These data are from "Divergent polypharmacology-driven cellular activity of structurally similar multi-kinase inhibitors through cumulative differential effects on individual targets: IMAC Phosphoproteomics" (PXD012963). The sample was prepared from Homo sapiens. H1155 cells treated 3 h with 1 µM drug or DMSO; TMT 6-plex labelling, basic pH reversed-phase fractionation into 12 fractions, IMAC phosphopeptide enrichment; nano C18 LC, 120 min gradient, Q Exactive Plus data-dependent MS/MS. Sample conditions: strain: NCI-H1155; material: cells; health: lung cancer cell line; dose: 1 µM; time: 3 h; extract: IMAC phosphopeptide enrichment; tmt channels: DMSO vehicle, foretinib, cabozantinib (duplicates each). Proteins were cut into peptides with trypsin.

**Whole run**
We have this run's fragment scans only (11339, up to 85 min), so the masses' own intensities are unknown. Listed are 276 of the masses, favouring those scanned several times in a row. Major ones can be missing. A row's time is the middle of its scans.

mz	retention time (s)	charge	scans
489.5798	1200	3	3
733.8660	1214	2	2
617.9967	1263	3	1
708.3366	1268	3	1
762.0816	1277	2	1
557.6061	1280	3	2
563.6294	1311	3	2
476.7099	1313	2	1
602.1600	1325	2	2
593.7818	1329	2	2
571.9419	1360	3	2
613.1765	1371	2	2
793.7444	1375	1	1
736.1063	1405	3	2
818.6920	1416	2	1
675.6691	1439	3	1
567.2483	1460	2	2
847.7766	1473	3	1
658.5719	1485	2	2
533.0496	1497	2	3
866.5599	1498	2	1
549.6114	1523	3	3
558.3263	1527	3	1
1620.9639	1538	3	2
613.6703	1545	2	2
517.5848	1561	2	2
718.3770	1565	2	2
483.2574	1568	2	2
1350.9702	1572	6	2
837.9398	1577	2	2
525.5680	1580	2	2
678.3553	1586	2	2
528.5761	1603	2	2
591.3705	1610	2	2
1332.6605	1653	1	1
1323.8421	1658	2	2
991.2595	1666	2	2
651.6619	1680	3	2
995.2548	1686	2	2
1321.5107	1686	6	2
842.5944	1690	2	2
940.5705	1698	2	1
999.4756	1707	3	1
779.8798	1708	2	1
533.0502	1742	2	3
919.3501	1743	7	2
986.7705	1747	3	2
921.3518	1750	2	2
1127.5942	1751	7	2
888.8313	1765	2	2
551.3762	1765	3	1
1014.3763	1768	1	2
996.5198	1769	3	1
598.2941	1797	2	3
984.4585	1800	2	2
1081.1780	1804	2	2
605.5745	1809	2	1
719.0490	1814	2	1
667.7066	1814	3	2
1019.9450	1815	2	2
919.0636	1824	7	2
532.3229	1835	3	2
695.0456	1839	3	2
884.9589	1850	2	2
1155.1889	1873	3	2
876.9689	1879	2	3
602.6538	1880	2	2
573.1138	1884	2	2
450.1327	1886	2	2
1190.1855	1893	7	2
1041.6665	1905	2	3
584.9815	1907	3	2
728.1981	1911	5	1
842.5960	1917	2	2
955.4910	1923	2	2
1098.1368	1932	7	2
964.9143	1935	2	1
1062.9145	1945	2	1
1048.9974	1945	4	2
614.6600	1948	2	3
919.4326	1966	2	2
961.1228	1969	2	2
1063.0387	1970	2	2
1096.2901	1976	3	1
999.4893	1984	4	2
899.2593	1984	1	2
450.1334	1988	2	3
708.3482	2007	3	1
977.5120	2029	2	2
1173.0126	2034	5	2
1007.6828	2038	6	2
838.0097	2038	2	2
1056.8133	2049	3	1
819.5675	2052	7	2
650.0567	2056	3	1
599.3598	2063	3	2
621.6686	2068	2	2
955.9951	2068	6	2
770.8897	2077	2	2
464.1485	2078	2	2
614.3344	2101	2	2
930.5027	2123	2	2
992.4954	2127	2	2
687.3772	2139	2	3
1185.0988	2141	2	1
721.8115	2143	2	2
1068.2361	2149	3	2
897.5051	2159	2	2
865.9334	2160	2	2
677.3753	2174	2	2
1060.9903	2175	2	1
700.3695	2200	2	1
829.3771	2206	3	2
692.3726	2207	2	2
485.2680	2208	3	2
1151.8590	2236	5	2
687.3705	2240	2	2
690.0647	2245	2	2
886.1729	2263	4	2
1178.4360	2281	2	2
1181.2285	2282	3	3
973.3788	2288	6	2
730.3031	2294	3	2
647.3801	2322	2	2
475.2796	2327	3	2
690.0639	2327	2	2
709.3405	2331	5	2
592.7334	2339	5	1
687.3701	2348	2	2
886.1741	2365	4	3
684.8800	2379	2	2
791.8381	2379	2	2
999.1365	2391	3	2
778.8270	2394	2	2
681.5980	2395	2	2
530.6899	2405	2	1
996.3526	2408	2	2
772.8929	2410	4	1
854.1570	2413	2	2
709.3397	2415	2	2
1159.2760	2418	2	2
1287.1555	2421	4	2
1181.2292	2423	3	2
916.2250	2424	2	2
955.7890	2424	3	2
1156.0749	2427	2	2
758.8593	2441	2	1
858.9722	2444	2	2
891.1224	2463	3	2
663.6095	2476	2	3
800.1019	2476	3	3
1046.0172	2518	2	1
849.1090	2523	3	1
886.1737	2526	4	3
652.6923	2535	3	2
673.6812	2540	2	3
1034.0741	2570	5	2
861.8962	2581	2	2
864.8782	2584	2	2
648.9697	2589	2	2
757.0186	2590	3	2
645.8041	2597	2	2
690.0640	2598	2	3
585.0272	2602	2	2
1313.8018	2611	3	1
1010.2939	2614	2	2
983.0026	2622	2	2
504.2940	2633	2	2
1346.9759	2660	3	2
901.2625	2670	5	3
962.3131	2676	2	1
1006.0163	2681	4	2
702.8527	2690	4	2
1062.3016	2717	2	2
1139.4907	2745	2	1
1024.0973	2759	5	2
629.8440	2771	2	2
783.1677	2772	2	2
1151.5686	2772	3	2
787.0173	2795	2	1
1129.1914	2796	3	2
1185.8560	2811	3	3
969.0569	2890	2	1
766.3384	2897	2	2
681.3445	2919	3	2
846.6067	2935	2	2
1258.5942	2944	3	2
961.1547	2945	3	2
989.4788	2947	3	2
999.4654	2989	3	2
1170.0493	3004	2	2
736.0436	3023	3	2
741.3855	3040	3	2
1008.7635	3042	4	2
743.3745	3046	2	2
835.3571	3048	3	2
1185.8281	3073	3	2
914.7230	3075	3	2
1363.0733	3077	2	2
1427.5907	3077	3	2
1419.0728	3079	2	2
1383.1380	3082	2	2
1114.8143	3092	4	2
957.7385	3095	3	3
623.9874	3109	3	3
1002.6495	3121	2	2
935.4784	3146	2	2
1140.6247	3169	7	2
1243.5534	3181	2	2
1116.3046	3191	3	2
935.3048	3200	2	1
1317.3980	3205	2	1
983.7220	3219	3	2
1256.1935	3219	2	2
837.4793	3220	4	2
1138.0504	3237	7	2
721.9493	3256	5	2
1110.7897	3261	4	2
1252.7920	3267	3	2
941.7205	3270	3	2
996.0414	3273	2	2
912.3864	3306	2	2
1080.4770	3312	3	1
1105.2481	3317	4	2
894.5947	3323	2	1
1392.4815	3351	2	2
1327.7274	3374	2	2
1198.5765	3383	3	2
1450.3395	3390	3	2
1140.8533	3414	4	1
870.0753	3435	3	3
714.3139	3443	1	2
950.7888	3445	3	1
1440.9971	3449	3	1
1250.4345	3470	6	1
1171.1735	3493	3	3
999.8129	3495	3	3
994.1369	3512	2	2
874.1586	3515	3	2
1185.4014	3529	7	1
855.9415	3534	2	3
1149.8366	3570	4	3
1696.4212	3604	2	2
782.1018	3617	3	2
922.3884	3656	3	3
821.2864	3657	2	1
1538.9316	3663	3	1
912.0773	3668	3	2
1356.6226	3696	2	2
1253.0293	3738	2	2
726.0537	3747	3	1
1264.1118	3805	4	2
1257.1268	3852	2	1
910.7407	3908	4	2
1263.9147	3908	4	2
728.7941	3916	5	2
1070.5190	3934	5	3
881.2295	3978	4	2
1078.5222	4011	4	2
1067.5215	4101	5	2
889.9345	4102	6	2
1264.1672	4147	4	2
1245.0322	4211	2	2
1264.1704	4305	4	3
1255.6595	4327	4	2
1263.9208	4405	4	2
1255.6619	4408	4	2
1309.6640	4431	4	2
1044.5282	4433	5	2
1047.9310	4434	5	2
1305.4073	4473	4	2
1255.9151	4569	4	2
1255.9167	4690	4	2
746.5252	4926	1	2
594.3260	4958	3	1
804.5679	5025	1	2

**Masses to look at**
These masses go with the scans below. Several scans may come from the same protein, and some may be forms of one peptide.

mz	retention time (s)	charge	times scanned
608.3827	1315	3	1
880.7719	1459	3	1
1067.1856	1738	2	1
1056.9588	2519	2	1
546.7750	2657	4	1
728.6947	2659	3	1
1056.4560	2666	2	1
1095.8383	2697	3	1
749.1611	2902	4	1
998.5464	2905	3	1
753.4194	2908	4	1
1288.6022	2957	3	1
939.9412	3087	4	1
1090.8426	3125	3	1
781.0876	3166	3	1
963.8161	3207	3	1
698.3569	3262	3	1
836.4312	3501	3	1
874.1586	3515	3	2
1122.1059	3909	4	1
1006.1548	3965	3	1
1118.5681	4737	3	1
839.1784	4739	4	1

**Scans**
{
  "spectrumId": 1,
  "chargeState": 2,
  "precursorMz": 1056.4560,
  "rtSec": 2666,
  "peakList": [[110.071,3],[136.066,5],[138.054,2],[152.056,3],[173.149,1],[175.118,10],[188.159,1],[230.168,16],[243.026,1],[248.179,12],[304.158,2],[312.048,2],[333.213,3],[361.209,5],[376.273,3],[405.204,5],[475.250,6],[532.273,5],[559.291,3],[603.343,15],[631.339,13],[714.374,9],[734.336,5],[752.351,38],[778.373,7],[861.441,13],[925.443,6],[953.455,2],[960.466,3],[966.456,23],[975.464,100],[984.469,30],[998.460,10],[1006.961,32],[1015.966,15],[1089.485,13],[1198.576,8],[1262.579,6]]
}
First choice: [TMT6plex]-MNGVM[Oxidation]FPGNS[Phospho]PSYTER
ID confidence: firm
Assigned peaks:
- 175.118: y1
- 230.168: tag ion
- 304.158: y2
- 333.213: a1
- 361.209: b1
- 405.204: y3
- 475.250: b2
- 532.273: b3
- 603.343: a4
- 631.339: b4
- 714.374: b5-CH4SO
- 734.336: y6-H2O
- 752.351: y6
- 778.373: b5
- 861.441: b6-CH4SO
- 925.443: b6
- 1089.485: y10-H3PO4
- 1262.579: b10-H3PO4

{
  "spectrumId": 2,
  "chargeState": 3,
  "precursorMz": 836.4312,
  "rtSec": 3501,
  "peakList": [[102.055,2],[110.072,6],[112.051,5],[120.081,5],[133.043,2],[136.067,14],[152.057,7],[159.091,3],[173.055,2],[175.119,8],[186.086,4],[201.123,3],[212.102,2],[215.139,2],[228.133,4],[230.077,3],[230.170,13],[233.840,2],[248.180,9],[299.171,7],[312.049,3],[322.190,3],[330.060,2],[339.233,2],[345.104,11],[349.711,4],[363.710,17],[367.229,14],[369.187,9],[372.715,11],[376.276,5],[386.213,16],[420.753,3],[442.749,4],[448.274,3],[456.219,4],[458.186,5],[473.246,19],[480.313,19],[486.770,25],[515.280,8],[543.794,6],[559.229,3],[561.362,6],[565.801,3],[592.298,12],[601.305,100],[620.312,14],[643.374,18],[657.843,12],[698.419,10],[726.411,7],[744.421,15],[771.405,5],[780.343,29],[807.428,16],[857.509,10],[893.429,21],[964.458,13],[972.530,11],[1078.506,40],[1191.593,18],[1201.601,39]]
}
First choice: [+229.1629]-HLYTLDGGDIINALC[+58.0055]FSPNR with an M+1 precursor
ID confidence: good
Assigned peaks:
- 110.072: imm(H)
- 120.081: imm(F)
- 173.055: DG internal
- 175.119: y1
- 186.086: NA internal
- 212.102: PN internal
- 215.139: TL internal
- 228.133: IN internal
- 230.077: DGG internal
- 230.170: tag ion
- 299.171: INA internal
- 322.190: b3 2+
- 339.233: a1
- 345.104: DGGD internal
- 363.710: b4-H2O 2+
- 367.229: b1
- 369.187: y3-NH3
- 372.715: b4 2+
- 386.213: y3
- 456.219: y4-NH3
- 473.246: y4
- 480.313: b2
- 486.770: b6 2+
- 515.280: b7 2+
- 543.794: b8 2+
- 592.298: b9-H2O 2+
- 601.305: b9 2+
- 620.312: y5
- 643.374: b3
- 657.843: b10 2+
- 726.411: b4-H2O
- 744.421: b4
- 771.405: b12 2+
- 857.509: b5
- 972.530: b6
- 1201.601: b9

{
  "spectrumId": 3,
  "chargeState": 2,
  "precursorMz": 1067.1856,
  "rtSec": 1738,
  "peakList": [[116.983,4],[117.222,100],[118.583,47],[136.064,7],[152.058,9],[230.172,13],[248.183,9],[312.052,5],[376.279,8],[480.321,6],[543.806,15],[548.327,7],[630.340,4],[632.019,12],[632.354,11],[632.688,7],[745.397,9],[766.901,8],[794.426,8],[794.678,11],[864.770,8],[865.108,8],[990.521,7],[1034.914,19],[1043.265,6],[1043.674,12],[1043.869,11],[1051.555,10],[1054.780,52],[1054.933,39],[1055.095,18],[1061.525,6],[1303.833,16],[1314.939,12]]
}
First choice: unassigned

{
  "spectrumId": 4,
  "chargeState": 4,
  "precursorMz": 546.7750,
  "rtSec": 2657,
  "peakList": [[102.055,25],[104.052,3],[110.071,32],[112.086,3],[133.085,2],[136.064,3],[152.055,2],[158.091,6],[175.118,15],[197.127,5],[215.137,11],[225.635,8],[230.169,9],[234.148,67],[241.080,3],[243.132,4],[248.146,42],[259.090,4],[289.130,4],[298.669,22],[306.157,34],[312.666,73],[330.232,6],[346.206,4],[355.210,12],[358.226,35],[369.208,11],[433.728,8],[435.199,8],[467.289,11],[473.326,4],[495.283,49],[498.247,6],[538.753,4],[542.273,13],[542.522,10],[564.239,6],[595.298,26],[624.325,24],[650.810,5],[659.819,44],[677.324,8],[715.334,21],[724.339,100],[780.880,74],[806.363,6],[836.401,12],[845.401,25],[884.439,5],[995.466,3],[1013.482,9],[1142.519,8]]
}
First choice: [TMT6plex]-QHEIEELNRELEEMR
ID confidence: firm
Assigned peaks:
- 102.055: imm(E)
- 104.052: imm(M)
- 110.071: imm(H)
- 112.086: imm(R-NH3)
- 158.091: y1-NH3
- 175.118: y1
- 215.137: EI-CO internal
- 230.169: tag ion
- 241.080: EE-H2O internal
- 243.132: EI internal
- 248.146: b2 2+
- 259.090: EE internal
- 289.130: y2-NH3
- 306.157: y2
- 312.666: b3 2+
- 330.232: a1
- 358.226: b1
- 369.208: b4 2+
- 433.728: b5 2+
- 435.199: y3
- 467.289: a2
- 495.283: b2
- 498.247: b6 2+
- 538.753: y8 2+
- 542.273: prec-H2O 4+
- 542.522: prec-NH3 4+
- 564.239: y4
- 595.298: y9 2+
- 624.325: b3
- 650.810: y10-H2O 2+
- 659.819: y10 2+
- 677.324: y5
- 715.334: y11-H2O 2+
- 724.339: y11 2+
- 780.880: y12 2+
- 806.363: y6
- 836.401: y13-H2O 2+
- 845.401: y13 2+

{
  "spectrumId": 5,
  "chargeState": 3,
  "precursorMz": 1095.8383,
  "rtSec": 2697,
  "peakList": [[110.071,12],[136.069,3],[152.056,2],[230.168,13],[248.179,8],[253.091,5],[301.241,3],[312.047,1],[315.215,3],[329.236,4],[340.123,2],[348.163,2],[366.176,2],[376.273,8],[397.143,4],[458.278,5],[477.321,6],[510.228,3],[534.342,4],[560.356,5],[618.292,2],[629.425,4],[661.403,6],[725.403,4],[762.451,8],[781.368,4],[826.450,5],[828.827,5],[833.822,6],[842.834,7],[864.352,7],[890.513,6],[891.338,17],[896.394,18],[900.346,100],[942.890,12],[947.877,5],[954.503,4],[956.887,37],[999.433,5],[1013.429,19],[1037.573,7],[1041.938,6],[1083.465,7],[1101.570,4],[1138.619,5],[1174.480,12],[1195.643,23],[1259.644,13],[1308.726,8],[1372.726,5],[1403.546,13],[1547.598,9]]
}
First choice: [+229.1629]-VEC[+58.0055]YDYDNDGSHDLIGTFQTTM[+15.9949]TK[+229.1629]
ID confidence: good
Assigned peaks:
- 110.071: imm(H)
- 230.168: tag ion
- 301.241: a1
- 329.236: b1
- 376.273: y1
- 458.278: b2
- 477.321: y2
- 560.356: y3-CH4SO
- 661.403: y4-CH4SO
- 725.403: y4
- 762.451: y5-CH4SO
- 826.450: y5
- 890.513: y6-CH4SO
- 954.503: y6
- 1037.573: y7-CH4SO
- 1101.570: y7
- 1138.619: y8-CH4SO
- 1195.643: y9-CH4SO
- 1259.644: y9
- 1308.726: y10-CH4SO
- 1372.726: y10

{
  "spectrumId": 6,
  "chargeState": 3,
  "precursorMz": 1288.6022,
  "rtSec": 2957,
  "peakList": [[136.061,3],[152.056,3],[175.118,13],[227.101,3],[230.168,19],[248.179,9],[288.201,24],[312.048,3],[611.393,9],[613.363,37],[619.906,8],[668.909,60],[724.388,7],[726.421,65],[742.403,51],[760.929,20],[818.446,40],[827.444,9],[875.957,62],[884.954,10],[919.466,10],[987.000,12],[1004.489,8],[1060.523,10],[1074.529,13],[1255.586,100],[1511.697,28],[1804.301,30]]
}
First choice: [TMT6plex]-K[TMT6plex]K[TMT6plex]YNDDS[Phospho]DDSYFTSSSSYFDEPVELR with an M+2 precursor
ID confidence: good
Assigned peaks:
- 175.118: y1
- 227.101: EP internal
- 230.168: tag ion
- 288.201: y2
- 611.393: b4 2+
- 613.363: y5
- 668.909: b5 2+
- 724.388: y6-H2O
- 726.421: b6 2+
- 742.403: y6
- 760.929: b7-H3PO4 2+
- 818.446: b8-H3PO4 2+
- 875.957: b9-H3PO4 2+
- 919.466: b10-H3PO4 2+
- 1004.489: y8
- 1074.529: b12-H3PO4 2+
- 1511.697: b20-H3PO4 2+

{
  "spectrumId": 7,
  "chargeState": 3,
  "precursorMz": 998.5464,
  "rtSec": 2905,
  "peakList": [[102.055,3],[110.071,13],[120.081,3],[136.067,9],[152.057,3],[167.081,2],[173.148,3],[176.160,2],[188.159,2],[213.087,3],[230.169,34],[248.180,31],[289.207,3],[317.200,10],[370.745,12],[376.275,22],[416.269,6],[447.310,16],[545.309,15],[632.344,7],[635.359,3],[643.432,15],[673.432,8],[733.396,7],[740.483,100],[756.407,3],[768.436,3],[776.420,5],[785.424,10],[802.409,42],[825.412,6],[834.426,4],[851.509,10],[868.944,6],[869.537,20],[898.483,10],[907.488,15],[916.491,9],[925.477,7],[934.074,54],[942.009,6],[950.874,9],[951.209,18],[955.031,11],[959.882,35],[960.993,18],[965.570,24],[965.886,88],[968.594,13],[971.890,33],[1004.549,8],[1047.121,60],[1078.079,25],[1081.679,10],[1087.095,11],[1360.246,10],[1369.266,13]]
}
First choice: [TMT6plex]-SVESTS[Phospho]PEPSK[TMT6plex]IMLVEPPVAK[TMT6plex] with an M+1 precursor
ID confidence: firm
Assigned peaks:
- 102.055: imm(E)
- 230.169: tag ion
- 289.207: a1
- 317.200: b1
- 370.745: y5 2+
- 376.275: y1
- 416.269: b2
- 447.310: y2
- 545.309: b3
- 632.344: b4
- 643.432: y4
- 733.396: b5
- 740.483: y5
- 785.424: b11-H3PO4 2+
- 802.409: b6-H3PO4
- 825.412: b11-H2O 2+
- 851.509: y6-H2O
- 907.488: b13-H3PO4 2+
- 934.074: y13 2+
- 968.594: y7
- 1047.121: y15 2+
- 1078.079: b16-H3PO4 2+
- 1081.679: y8

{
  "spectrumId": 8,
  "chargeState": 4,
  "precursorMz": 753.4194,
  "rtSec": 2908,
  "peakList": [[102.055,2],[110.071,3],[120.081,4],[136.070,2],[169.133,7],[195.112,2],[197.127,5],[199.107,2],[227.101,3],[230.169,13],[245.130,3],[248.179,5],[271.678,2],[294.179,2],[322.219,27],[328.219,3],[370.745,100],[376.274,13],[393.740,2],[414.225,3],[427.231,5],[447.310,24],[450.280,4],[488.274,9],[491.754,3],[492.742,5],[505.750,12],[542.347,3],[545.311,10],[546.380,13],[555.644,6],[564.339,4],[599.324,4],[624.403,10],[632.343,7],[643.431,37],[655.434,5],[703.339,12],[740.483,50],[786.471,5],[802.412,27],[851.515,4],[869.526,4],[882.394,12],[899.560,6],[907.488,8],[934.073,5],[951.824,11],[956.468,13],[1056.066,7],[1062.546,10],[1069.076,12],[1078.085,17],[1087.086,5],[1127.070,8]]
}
First choice: [TMT6plex]-SVESTS[Phospho]PEPSK[TMT6plex]IM[Oxidation]LVEPPVAK[TMT6plex] with an M+2 precursor
ID confidence: fair
Not ruled out: [TMT6plex]-SVEST[Phospho]SPEPSK[TMT6plex]IM[Oxidation]LVEPPVAK[TMT6plex] with an M+2 precursor - speculative; [TMT6plex]-SVESTSPEPS[Phospho]K[TMT6plex]IM[Oxidation]LVEPPVAK[TMT6plex] with an M+2 precursor - speculative
Assigned peaks for the first candidate:
- 102.055: imm(E)
- 169.133: PV-CO internal
- 195.112: PP internal
- 197.127: PV internal
- 199.107: PE-CO internal
- 227.101: PE internal
- 230.169: tag ion
- 294.179: PPV internal
- 322.219: y4 2+
- 370.745: y5 2+
- 376.274: y1
- 447.310: y2
- 542.347: PSK[TMT6plex] internal
- 545.311: b3
- 546.380: y3
- 632.343: b4
- 643.431: y4
- 655.434: PSK[TMT6plex]I internal
- 740.483: y5
- 802.412: b6-H3PO4
- 851.515: y6-H2O
- 869.526: y6

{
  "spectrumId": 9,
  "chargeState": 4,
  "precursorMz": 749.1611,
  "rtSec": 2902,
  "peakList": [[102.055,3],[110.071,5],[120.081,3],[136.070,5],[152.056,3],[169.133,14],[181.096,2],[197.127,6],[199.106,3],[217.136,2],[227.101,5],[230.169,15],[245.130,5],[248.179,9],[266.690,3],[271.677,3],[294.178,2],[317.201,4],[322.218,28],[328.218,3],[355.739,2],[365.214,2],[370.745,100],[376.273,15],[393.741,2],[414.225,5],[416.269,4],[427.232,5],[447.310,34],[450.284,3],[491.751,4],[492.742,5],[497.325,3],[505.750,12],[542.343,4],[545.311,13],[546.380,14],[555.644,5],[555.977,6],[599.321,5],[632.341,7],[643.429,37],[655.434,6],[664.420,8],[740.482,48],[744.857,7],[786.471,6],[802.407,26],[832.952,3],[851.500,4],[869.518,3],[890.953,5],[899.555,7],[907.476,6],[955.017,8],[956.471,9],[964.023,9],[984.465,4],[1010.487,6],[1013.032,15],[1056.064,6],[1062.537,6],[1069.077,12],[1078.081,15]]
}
First choice: [TMT6plex]-SVESTS[Phospho]PEPSK[TMT6plex]IMLVEPPVAK[TMT6plex] with an M+1 precursor
ID confidence: fair
Not ruled out: [TMT6plex]-SVEST[Phospho]SPEPSK[TMT6plex]IMLVEPPVAK[TMT6plex] with an M+1 precursor - speculative; [TMT6plex]-SVESTSPEPS[Phospho]K[TMT6plex]IMLVEPPVAK[TMT6plex] with an M+1 precursor - speculative
Assigned peaks for the first candidate:
- 102.055: imm(E)
- 169.133: PV-CO internal
- 197.127: PV internal
- 199.106: PE-CO internal
- 217.136: IM-CO internal
- 227.101: PE internal
- 230.169: tag ion
- 245.130: IM internal
- 294.178: PPV internal
- 317.201: b1
- 322.218: y4 2+
- 365.214: PPVA internal
- 370.745: y5 2+
- 376.273: y1
- 416.269: b2
- 447.310: y2
- 542.343: PSK[TMT6plex] internal
- 545.311: b3
- 546.380: y3
- 632.341: b4
- 643.429: y4
- 655.434: PSK[TMT6plex]I internal
- 740.482: y5
- 786.471: PSK[TMT6plex]IM internal
- 802.407: b6-H3PO4
- 869.518: y6
- 890.953: b12 2+
- 899.555: PSK[TMT6plex]IML internal
- 907.476: b13-H3PO4 2+
- 956.471: b13 2+
- 964.023: b14-H3PO4 2+
- 1062.537: b15 2+
- 1078.081: b16-H3PO4 2+

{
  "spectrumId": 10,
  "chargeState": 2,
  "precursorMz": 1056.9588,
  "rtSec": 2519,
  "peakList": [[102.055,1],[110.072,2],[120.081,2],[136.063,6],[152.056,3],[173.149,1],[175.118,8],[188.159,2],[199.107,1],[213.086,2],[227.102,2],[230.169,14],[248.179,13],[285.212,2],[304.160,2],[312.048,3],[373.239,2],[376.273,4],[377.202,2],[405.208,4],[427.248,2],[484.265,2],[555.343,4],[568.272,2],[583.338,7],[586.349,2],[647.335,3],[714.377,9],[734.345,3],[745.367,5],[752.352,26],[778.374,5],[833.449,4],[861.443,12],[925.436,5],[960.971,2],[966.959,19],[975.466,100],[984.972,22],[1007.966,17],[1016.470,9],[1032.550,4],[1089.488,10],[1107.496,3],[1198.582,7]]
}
First choice: [TMT6plex]-M[Oxidation]NGVMFPGNS[Phospho]PSYTER with an M+1 precursor
ID confidence: firm
Assigned peaks:
- 102.055: imm(E)
- 120.081: imm(F)
- 175.118: y1
- 230.169: tag ion
- 304.160: y2
- 377.202: b1
- 405.208: y3
- 427.248: b2-CH4SO
- 568.272: y4
- 583.338: b4-CH4SO
- 647.335: b4
- 714.377: b5-CH4SO
- 734.345: y6-H2O
- 752.352: y6
- 778.374: b5
- 861.443: b6-CH4SO
- 925.436: b6
- 1089.488: y10-H3PO4

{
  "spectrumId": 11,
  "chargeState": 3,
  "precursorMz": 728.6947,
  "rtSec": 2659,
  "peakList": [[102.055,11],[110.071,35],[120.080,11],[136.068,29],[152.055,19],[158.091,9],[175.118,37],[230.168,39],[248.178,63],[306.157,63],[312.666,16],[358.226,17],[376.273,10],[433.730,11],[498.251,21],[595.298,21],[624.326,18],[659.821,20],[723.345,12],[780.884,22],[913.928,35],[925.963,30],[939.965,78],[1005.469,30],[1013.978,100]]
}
The same neutral mass as scan 4, in a different charge state and at about the same time. Recurring here: scan 4's b3 2+, b5 2+, b6 2+, y1, y2, y9 2+, y10 2+ and y12 2+.
First choice: [TMT6plex]-QHEIEELNRELEEMR
ID confidence: good
Assigned peaks:
- 102.055: imm(E)
- 110.071: imm(H)
- 158.091: y1-NH3
- 175.118: y1
- 230.168: tag ion
- 306.157: y2
- 312.666: b3 2+
- 358.226: b1
- 433.730: b5 2+
- 498.251: b6 2+
- 595.298: y9 2+
- 624.326: b3
- 659.821: y10 2+
- 780.884: y12 2+
- 913.928: y14 2+
- 939.965: b13 2+

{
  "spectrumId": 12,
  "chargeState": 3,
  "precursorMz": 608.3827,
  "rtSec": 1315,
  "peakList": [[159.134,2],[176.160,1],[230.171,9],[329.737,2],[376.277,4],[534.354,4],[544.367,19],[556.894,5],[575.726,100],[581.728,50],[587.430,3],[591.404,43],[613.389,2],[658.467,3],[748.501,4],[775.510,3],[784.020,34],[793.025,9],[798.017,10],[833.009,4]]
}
First choice: [TMT6plex]-K[TMT6plex]APK[TMT6plex]S[Phospho]PAK[TMT6plex]
ID confidence: firm
Assigned peaks:
- 230.171: tag ion
- 329.737: b2 2+
- 376.277: y1
- 534.354: y6-H3PO4 2+
- 544.367: y3
- 556.894: b4 2+
- 575.726: prec-H3PO4 3+
- 587.430: b1
- 591.404: b5-H3PO4 2+
- 613.389: y4-H3PO4
- 658.467: b2

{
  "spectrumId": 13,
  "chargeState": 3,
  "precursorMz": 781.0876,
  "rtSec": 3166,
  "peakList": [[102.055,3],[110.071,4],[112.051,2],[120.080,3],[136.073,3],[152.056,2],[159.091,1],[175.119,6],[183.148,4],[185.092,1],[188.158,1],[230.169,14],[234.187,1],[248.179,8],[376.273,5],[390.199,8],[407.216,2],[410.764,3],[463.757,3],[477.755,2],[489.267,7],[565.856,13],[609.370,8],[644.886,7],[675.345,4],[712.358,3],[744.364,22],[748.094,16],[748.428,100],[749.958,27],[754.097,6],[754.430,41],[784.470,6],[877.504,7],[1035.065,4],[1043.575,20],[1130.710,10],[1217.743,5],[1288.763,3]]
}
First choice: [+229.1629]-C[+58.0055]VWS[+79.9663]PLASPSTSILK[+229.1629]R
ID confidence: good
Assigned peaks:
- 159.091: imm(W)
- 175.119: y1
- 185.092: SP internal
- 230.169: tag ion
- 565.856: y8 2+
- 609.370: y9 2+
- 644.886: y10 2+
- 748.428: prec-H3PO4 3+
- 749.958: y12 2+
- 784.470: y13-H3PO4 2+
- 877.504: y14-H3PO4 2+
- 1035.065: b15-H3PO4 2+
- 1130.710: y8
- 1217.743: y9
- 1288.763: y10

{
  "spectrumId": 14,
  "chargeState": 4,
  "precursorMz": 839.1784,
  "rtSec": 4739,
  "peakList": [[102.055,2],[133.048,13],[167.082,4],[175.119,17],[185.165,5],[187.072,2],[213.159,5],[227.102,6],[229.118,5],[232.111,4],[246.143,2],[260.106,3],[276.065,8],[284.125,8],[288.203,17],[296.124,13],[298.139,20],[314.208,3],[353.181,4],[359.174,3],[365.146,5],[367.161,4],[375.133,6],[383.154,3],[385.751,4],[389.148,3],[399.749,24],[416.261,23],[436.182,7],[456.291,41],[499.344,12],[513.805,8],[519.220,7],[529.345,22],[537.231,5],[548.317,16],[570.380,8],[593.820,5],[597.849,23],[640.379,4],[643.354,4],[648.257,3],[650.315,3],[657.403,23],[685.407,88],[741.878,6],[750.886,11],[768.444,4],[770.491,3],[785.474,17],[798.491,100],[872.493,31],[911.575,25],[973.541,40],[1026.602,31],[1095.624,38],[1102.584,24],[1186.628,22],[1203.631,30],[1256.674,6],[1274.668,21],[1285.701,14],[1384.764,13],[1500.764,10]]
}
First choice: [+229.1629]-LGVADIIDC[+58.0055]VVLTSS[+79.9663]PEATETSQQLQLR
ID confidence: fair
Not ruled out: [+229.1629]-LGVADIIDC[+58.0055]VVLTS[+79.9663]SPEATETSQQLQLR - speculative; [+229.1629]-LGVADIIDC[+58.0055]VVLT[+79.9663]SSPEATETSQQLQLR - speculative
Assigned peaks for the first candidate:
- 102.055: imm(E)
- 175.119: y1
- 185.165: VL-CO internal
- 187.072: AD internal
- 213.159: VL internal
- 227.102: PE internal
- 229.118: DI internal
- 288.203: y2
- 298.139: PEA internal
- 314.208: VLT internal
- 416.261: y3
- 499.344: b3
- 529.345: y4
- 570.380: b4
- 640.379: y5-NH3
- 657.403: y5
- 685.407: b5
- 741.878: y13-H2O 2+
- 750.886: y13 2+
- 770.491: a6
- 798.491: b6
- 872.493: y7
- 911.575: b7
- 973.541: y8
- 1026.602: b8
- 1102.584: y9
- 1203.631: y10
- 1274.668: y11
- 1500.764: y13

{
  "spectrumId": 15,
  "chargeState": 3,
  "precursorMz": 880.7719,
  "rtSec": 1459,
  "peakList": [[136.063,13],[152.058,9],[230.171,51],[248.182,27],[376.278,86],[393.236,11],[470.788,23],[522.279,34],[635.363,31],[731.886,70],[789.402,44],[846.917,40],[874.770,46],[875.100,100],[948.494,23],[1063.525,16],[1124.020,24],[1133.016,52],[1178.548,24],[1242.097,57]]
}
First choice: [TMT6plex]-YELPTDDDTYEEHRRDK[TMT6plex]
ID confidence: firm
Assigned peaks:
- 230.171: tag ion
- 376.278: y1
- 393.236: b1
- 470.788: y5 2+
- 522.279: b2
- 635.363: b3
- 731.886: y9 2+
- 789.402: y10 2+
- 846.917: y11 2+
- 874.770: prec-H2O 3+
- 875.100: prec-NH3 3+
- 948.494: b6
- 1063.525: b7
- 1124.020: b16-H2O 2+
- 1133.016: b16 2+
- 1178.548: b8

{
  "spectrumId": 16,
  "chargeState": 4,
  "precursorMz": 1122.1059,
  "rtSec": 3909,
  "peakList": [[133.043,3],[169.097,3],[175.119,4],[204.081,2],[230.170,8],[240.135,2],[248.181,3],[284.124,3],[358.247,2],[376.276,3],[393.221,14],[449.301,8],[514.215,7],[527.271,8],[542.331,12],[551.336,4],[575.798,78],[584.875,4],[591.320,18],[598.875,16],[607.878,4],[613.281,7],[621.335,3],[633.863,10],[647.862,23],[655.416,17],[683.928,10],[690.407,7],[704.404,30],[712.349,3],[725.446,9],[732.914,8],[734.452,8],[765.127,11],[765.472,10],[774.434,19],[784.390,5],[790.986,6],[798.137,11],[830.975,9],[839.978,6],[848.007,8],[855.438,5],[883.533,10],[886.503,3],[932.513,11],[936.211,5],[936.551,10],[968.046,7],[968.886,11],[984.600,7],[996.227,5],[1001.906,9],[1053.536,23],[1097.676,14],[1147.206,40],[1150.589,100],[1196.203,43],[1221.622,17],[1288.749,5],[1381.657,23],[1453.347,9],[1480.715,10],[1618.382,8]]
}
First choice: [+229.1629]-K[+229.1629]QS[+79.9663]LGELIGTLNAAK[+229.1629]VPADTEVVC[+58.0055]APPTAYIDFAR with an M+1 precursor
ID confidence: good
Assigned peaks:
- 169.097: PA internal
- 175.119: y1
- 230.170: tag ion
- 284.124: PAD internal
- 358.247: b2 2+
- 393.221: y3
- 449.301: b4-H3PO4 2+
- 514.215: PADTE internal
- 527.271: y9 2+
- 542.331: b6-H3PO4 2+
- 575.798: y10 2+
- 591.320: b6 2+
- 598.875: b7-H3PO4 2+
- 613.281: PADTEV internal
- 621.335: y5
- 647.862: b7 2+
- 655.416: b8-H3PO4 2+
- 683.928: b9-H3PO4 2+
- 704.404: b8 2+
- 732.914: b9 2+
- 734.452: b10-H3PO4 2+
- 774.434: b10-H2O 2+
- 790.986: b11-H3PO4 2+
- 830.975: b11-H2O 2+
- 839.978: b11 2+
- 848.007: b12-H3PO4 2+
- 855.438: y7
- 883.533: b13-H3PO4 2+
- 932.513: b13 2+
- 968.046: b14 2+
- 1053.536: y9
- 1097.676: b15-H3PO4 2+
- 1147.206: b16-H3PO4 2+
- 1150.589: y10
- 1196.203: b16 2+
- 1221.622: y11
- 1453.347: b22-H3PO4 2+

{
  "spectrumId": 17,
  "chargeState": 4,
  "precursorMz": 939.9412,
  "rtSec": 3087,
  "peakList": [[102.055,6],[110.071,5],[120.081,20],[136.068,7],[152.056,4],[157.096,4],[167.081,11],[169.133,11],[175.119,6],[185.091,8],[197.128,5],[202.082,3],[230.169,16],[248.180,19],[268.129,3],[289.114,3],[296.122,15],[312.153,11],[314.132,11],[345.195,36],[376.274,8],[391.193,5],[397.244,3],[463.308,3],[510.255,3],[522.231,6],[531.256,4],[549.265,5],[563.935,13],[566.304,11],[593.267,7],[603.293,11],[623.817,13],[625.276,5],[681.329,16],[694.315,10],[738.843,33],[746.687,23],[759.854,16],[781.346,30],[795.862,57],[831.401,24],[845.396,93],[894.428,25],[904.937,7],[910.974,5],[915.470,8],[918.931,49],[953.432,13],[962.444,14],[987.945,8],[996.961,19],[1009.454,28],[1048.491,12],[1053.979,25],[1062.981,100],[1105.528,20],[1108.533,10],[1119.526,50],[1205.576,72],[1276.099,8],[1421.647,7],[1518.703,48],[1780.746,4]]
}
First choice: [TMT6plex]-N[Deamidated]GEENK[TMT6plex]DDDNVFSSNLPSEPVDISTAMSER with an M+1 precursor
ID confidence: good
Assigned peaks:
- 102.055: imm(E)
- 120.081: imm(F)
- 157.096: PS-CO internal
- 167.081: PS-H2O internal
- 169.133: PV-CO internal
- 175.119: y1
- 185.091: PS internal
- 197.128: PV internal
- 202.082: SN internal
- 230.169: tag ion
- 289.114: SSN internal
- 296.122: PSE-H2O internal
- 312.153: PVD internal
- 314.132: PSE internal
- 345.195: b1
- 391.193: y3
- 510.255: PSEPV internal
- 522.231: y4
- 531.256: b3
- 566.304: b6 2+
- 593.267: y5
- 603.293: y11 2+
- 623.817: b7 2+
- 625.276: PSEPVD internal
- 681.329: b8 2+
- 694.315: y6
- 738.843: b9 2+
- 759.854: y14 2+
- 781.346: y7
- 795.862: b10 2+
- 845.396: b11 2+
- 894.428: y8
- 918.931: b12 2+
- 962.444: b13 2+
- 996.961: b14-H2O 2+
- 1009.454: y9
- 1053.979: b15-H2O 2+
- 1062.981: b15 2+
- 1108.533: y10
- 1119.526: b16 2+
- 1205.576: y11
- 1276.099: b19 2+
- 1421.647: y13
- 1518.703: y14

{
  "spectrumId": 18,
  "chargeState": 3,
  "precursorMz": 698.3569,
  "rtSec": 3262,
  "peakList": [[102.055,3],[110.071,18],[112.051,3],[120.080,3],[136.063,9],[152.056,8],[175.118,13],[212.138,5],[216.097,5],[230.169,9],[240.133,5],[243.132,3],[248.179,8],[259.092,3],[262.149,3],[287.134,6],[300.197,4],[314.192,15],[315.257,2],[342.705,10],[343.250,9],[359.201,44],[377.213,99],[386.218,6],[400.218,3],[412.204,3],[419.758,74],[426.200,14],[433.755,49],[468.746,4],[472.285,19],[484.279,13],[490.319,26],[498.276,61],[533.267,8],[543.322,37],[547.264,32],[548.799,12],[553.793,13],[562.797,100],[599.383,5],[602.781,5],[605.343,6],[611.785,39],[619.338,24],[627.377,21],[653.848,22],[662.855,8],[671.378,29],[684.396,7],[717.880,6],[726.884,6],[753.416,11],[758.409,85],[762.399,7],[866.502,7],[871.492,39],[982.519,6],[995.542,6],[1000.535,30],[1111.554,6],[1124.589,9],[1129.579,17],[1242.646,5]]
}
First choice: [TMT6plex]-LFHGS[Phospho]LEELSQALPSR
ID confidence: firm
Assigned peaks:
- 102.055: imm(E)
- 110.071: imm(H)
- 120.080: imm(F)
- 175.118: y1
- 216.097: SQ internal
- 230.169: tag ion
- 243.132: LE internal
- 259.092: EE internal
- 262.149: y2
- 287.134: SQA internal
- 314.192: b3 2+
- 315.257: a1
- 342.705: b4 2+
- 343.250: b1
- 359.201: y3
- 377.213: b5-H3PO4 2+
- 400.218: LSQA internal
- 426.200: b5 2+
- 433.755: b6-H3PO4 2+
- 472.285: y4
- 490.319: b2
- 498.276: b7-H3PO4 2+
- 543.322: y5
- 547.264: b7 2+
- 562.797: b8-H3PO4 2+
- 599.383: a3
- 602.781: b8-H2O 2+
- 611.785: b8 2+
- 619.338: b9-H3PO4 2+
- 627.377: b3
- 662.855: b10-H3PO4 2+
- 671.378: y6
- 684.396: b4
- 726.884: b11-H3PO4 2+
- 753.416: b5-H3PO4
- 758.409: y7
- 762.399: b12-H3PO4 2+
- 866.502: b6-H3PO4
- 871.492: y8
- 982.519: y9-H2O
- 995.542: b7-H3PO4
- 1000.535: y9
- 1124.589: b8-H3PO4
- 1129.579: y10

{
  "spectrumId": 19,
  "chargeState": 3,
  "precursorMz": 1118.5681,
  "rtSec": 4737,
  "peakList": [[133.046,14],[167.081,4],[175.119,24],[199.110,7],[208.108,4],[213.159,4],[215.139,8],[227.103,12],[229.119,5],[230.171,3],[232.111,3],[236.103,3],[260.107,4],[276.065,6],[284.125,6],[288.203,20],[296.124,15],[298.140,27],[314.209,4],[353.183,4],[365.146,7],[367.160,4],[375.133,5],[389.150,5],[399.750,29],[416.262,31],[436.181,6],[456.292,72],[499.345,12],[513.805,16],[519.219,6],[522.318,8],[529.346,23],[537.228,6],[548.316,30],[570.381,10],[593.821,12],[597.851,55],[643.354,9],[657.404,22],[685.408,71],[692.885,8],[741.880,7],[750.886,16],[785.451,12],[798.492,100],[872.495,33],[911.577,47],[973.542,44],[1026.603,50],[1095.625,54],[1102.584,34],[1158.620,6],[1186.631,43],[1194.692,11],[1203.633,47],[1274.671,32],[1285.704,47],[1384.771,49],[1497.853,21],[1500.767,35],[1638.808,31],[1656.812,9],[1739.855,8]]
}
First choice: [+229.1629]-LGVADIIDC[+58.0055]VVLTSS[+79.9663]PEATETSQQLQLR
ID confidence: fair
Not ruled out: [+229.1629]-LGVADIIDC[+58.0055]VVLTS[+79.9663]SPEATETSQQLQLR - speculative
Assigned peaks for the first candidate:
- 175.119: y1
- 213.159: VL internal
- 215.139: LT internal
- 227.103: PE internal
- 229.119: DI internal
- 230.171: tag ion
- 288.203: y2
- 298.140: PEA internal
- 314.209: VLT internal
- 416.262: y3
- 499.345: b3
- 529.346: y4
- 570.381: b4
- 657.404: y5
- 685.408: b5
- 741.880: y13-H2O 2+
- 750.886: y13 2+
- 798.492: b6
- 872.495: y7
- 911.577: b7
- 973.542: y8
- 1026.603: b8
- 1102.584: y9
- 1203.633: y10
- 1274.671: y11
- 1500.767: y13
- 1656.812: y15-H3PO4

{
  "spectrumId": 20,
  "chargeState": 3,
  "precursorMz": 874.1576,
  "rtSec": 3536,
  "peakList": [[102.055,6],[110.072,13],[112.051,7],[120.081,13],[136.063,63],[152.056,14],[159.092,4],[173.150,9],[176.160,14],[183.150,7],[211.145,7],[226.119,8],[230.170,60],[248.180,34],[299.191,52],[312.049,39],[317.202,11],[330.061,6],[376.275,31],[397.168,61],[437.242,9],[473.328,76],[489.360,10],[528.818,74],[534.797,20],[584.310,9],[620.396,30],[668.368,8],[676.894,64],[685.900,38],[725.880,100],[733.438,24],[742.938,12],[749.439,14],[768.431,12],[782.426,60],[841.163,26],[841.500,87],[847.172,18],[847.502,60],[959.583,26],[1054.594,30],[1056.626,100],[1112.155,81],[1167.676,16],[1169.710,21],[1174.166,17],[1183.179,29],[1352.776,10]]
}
First choice: [TMT6plex]-S[Phospho]PILEEK[TMT6plex]DIPPLEFPK[TMT6plex] with an M+1 precursor
ID confidence: firm
Assigned peaks:
- 102.055: imm(E)
- 120.081: imm(F)
- 183.150: PI-CO internal
- 211.145: PI internal
- 230.170: tag ion
- 376.275: y1
- 397.168: b1
- 437.242: PPLE internal
- 473.328: y2
- 528.818: y7 2+
- 584.310: PPLEF internal
- 620.396: y3
- 668.368: b7 2+
- 676.894: b8-H3PO4 2+
- 725.880: b8 2+
- 733.438: b9-H3PO4 2+
- 749.439: y4
- 782.426: b9 2+
- 841.163: prec-H3PO4 3+
- 841.500: prec-H3PO4 3+ 13C
- 959.583: y6
- 1056.626: y7
- 1112.155: y15 2+
- 1169.710: y8
- 1352.776: b8-H3PO4

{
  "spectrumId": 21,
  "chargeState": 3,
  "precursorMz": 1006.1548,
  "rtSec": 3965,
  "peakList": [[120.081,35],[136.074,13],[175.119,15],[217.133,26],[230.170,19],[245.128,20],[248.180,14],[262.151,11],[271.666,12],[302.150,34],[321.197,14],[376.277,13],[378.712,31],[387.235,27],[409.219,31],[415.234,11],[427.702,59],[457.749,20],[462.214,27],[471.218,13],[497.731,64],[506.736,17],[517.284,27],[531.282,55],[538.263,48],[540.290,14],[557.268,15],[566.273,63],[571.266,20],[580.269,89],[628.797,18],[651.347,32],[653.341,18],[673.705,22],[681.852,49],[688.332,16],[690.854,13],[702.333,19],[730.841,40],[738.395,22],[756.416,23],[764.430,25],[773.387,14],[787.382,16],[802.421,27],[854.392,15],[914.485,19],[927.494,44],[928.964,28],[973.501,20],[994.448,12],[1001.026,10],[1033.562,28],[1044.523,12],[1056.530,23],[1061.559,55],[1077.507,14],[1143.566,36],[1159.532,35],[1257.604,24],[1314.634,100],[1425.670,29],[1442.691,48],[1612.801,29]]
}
First choice: [TMT6plex]-S[Phospho]RSVDSAFPFGLQGNSEYLIEFSR with an M+1 precursor
ID confidence: tentative
Not ruled out: [TMT6plex]-SRS[Phospho]VDSAFPFGLQGNSEYLIEFSR with an M+1 precursor - tentative
Assigned peaks for the first candidate:
- 120.081: imm(F)
- 136.074: imm(Y)
- 175.119: y1
- 230.170: tag ion
- 245.128: y2-NH3
- 262.151: y2
- 271.666: b3-H3PO4 2+
- 302.150: PFG internal
- 321.197: b4-H3PO4 2+
- 378.712: b5-H3PO4 2+
- 409.219: y3
- 415.234: PFGL internal
- 427.702: b5 2+
- 457.749: b7-H3PO4 2+
- 462.214: b6-H2O 2+
- 471.218: b6 2+
- 497.731: b7-H2O 2+
- 506.736: b7 2+
- 531.282: b8-H3PO4 2+
- 538.263: y4
- 571.266: b8-H2O 2+
- 580.269: b8 2+
- 628.797: b9 2+
- 651.347: y5
- 653.341: b10-H3PO4 2+
- 681.852: b11-H3PO4 2+
- 702.333: b10 2+
- 730.841: b11 2+
- 738.395: b12-H3PO4 2+
- 756.416: b5-H3PO4
- 764.430: y6
- 787.382: b12 2+
- 802.421: b13-H3PO4 2+
- 854.392: b5
- 914.485: b7-H3PO4
- 927.494: y7
- 928.964: y16 2+
- 994.448: b7-H2O
- 1056.530: y8
- 1061.559: b8-H3PO4
- 1143.566: y9
- 1159.532: b8
- 1257.604: y10
- 1314.634: y11
- 1425.670: y12-NH3
- 1442.691: y12
- 1612.801: y14

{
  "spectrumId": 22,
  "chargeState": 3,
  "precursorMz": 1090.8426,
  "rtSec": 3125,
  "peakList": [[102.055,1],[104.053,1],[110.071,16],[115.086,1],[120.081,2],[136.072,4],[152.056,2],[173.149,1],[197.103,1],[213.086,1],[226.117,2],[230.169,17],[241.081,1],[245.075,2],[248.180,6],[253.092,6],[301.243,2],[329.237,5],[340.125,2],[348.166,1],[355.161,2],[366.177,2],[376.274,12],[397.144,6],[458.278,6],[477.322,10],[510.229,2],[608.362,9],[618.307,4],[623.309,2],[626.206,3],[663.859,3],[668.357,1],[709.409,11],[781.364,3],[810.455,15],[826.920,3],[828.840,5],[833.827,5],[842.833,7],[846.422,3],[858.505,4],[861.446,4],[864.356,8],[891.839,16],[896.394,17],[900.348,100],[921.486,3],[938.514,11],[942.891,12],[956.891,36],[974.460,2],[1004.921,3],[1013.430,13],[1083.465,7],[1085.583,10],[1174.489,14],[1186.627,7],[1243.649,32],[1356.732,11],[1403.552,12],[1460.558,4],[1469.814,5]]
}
First choice: [+229.1629]-VEC[+58.0055]YDYDNDGSHDLIGTFQTTMTK[+229.1629] with an M+1 precursor
ID confidence: fair
Not ruled out: [+229.1629]-VEC[+58.0055]YDYDN[+0.9840]DGSHDLIGTFQTTMTK[+229.1629] - speculative
Assigned peaks for the first candidate:
- 102.055: imm(E)
- 104.053: imm(M)
- 110.071: imm(H)
- 120.081: imm(F)
- 230.169: tag ion
- 301.243: a1
- 329.237: b1
- 340.125: SHD internal
- 366.177: HDL internal
- 376.274: y1
- 397.144: DGSH internal
- 458.278: b2
- 477.322: y2
- 608.362: y3
- 709.409: y4
- 810.455: y5
- 861.446: y13 2+
- 891.839: b13-H2O 2+
- 921.486: y6-NH3
- 938.514: y6
- 1004.921: b15-H2O 2+
- 1085.583: y7
- 1186.627: y8
- 1243.649: y9
- 1356.732: y10
- 1469.814: y11

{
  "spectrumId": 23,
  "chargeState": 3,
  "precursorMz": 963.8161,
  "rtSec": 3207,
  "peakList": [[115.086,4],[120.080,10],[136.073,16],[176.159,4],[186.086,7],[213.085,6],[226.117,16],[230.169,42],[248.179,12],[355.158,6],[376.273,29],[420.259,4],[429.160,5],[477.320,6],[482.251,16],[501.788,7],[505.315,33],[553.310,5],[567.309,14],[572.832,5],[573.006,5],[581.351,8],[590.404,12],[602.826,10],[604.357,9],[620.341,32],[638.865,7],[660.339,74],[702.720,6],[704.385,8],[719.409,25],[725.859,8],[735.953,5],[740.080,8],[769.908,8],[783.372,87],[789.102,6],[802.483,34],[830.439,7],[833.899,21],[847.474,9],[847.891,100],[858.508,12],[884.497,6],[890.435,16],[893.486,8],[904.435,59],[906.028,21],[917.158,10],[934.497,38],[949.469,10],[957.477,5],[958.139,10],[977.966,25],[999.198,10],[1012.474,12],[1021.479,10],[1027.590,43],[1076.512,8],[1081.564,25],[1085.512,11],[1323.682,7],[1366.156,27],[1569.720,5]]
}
First choice: [TMT6plex]-HDK[TMT6plex]YMADMDELFSQVDEK[TMT6plex] with an M+1 precursor
ID confidence: firm
Assigned peaks:
- 120.080: imm(F)
- 136.073: imm(Y)
- 230.169: tag ion
- 376.273: y1
- 420.259: b3 2+
- 482.251: b2
- 501.788: b4 2+
- 505.315: y2
- 567.309: b5 2+
- 602.826: b6 2+
- 620.341: y3
- 660.339: b7 2+
- 719.409: y4
- 725.859: b8 2+
- 783.372: b9 2+
- 830.439: y5-NH3
- 847.891: b10 2+
- 904.435: b11 2+
- 934.497: y6
- 957.477: prec-H2O 3+
- 977.966: b12 2+
- 1012.474: b13-H2O 2+
- 1021.479: b13 2+
- 1076.512: b14-H2O 2+
- 1081.564: y7
- 1085.512: b14 2+
- 1323.682: y9

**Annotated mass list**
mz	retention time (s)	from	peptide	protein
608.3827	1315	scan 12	[TMT6plex]-K[TMT6plex]APK[TMT6plex]S[Phospho]PAK[TMT6plex]	H1-4
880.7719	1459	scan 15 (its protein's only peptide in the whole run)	[TMT6plex]-YELPTDDDTYEEHRRDK[TMT6plex]	RNF181 (rests on one peptide)
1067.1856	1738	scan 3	no label	-
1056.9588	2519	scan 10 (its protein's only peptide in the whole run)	[TMT6plex]-M[Oxidation]NGVMFPGNS[Phospho]PSYTER with an M+1 precursor	PPP4R2 (rests on one peptide)
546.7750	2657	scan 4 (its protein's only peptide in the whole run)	[TMT6plex]-QHEIEELNRELEEMR	AKAP9 (rests on one peptide)
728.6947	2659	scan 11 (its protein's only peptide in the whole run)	[TMT6plex]-QHEIEELNRELEEMR	AKAP9 (rests on one peptide)
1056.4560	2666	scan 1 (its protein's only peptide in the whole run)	[TMT6plex]-MNGVM[Oxidation]FPGNS[Phospho]PSYTER	PPP4R2 (rests on one peptide)
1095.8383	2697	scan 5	[+229.1629]-VEC[+58.0055]YDYDNDGSHDLIGTFQTTM[+15.9949]TK[+229.1629]	CPNE3
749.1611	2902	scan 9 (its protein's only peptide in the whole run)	[TMT6plex]-SVESTS[Phospho]PEPSK[TMT6plex]IMLVEPPVAK[TMT6plex] with an M+1 precursor (site uncertain)	SON (rests on one peptide)
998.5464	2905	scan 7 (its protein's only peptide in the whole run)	[TMT6plex]-SVESTS[Phospho]PEPSK[TMT6plex]IMLVEPPVAK[TMT6plex] with an M+1 precursor	SON (rests on one peptide)
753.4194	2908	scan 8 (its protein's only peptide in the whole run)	[TMT6plex]-SVESTS[Phospho]PEPSK[TMT6plex]IM[Oxidation]LVEPPVAK[TMT6plex] with an M+2 precursor (site uncertain)	SON (rests on one peptide)
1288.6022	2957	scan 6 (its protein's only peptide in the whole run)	[TMT6plex]-K[TMT6plex]K[TMT6plex]YNDDS[Phospho]DDSYFTSSSSYFDEPVELR with an M+2 precursor	ARFGAP3 (rests on one peptide)
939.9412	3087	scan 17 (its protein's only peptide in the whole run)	[TMT6plex]-N[Deamidated]GEENK[TMT6plex]DDDNVFSSNLPSEPVDISTAMSER with an M+1 precursor	SON (rests on one peptide)
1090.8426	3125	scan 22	[+229.1629]-VEC[+58.0055]YDYDNDGSHDLIGTFQTTMTK[+229.1629] with an M+1 precursor (uncertain)	CPNE3
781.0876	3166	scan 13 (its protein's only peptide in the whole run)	[+229.1629]-C[+58.0055]VWS[+79.9663]PLASPSTSILK[+229.1629]R	RIF1 (rests on one peptide)
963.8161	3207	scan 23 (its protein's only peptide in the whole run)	[TMT6plex]-HDK[TMT6plex]YMADMDELFSQVDEK[TMT6plex] with an M+1 precursor	STUB1 (rests on one peptide)
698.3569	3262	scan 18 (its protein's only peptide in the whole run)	[TMT6plex]-LFHGS[Phospho]LEELSQALPSR	ARHGAP9 (rests on one peptide)
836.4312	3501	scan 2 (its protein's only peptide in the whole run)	[+229.1629]-HLYTLDGGDIINALC[+58.0055]FSPNR with an M+1 precursor	RACK1 (rests on one peptide)
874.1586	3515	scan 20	[TMT6plex]-S[Phospho]PILEEK[TMT6plex]DIPPLEFPK[TMT6plex] with an M+1 precursor	BPTF
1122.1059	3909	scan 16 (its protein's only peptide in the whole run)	[+229.1629]-K[+229.1629]QS[+79.9663]LGELIGTLNAAK[+229.1629]VPADTEVVC[+58.0055]APPTAYIDFAR with an M+1 precursor	TPI1 (rests on one peptide)
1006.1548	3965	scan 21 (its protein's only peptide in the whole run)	[TMT6plex]-S[Phospho]RSVDSAFPFGLQGNSEYLIEFSR with an M+1 precursor (site uncertain)	CGNL1 (rests on one peptide)
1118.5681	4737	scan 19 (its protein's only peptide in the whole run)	[+229.1629]-LGVADIIDC[+58.0055]VVLTSS[+79.9663]PEATETSQQLQLR (site uncertain)	NFATC2IP (rests on one peptide)
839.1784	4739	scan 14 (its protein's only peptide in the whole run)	[+229.1629]-LGVADIIDC[+58.0055]VVLTSS[+79.9663]PEATETSQQLQLR (site uncertain)	NFATC2IP (rests on one peptide)

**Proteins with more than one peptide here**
- Scans 7, 8, 9 and 17: 2 peptides of Protein SON (SON, P18583). These scans cover residues 278-298 and 2201-2230 of its 2426 residues.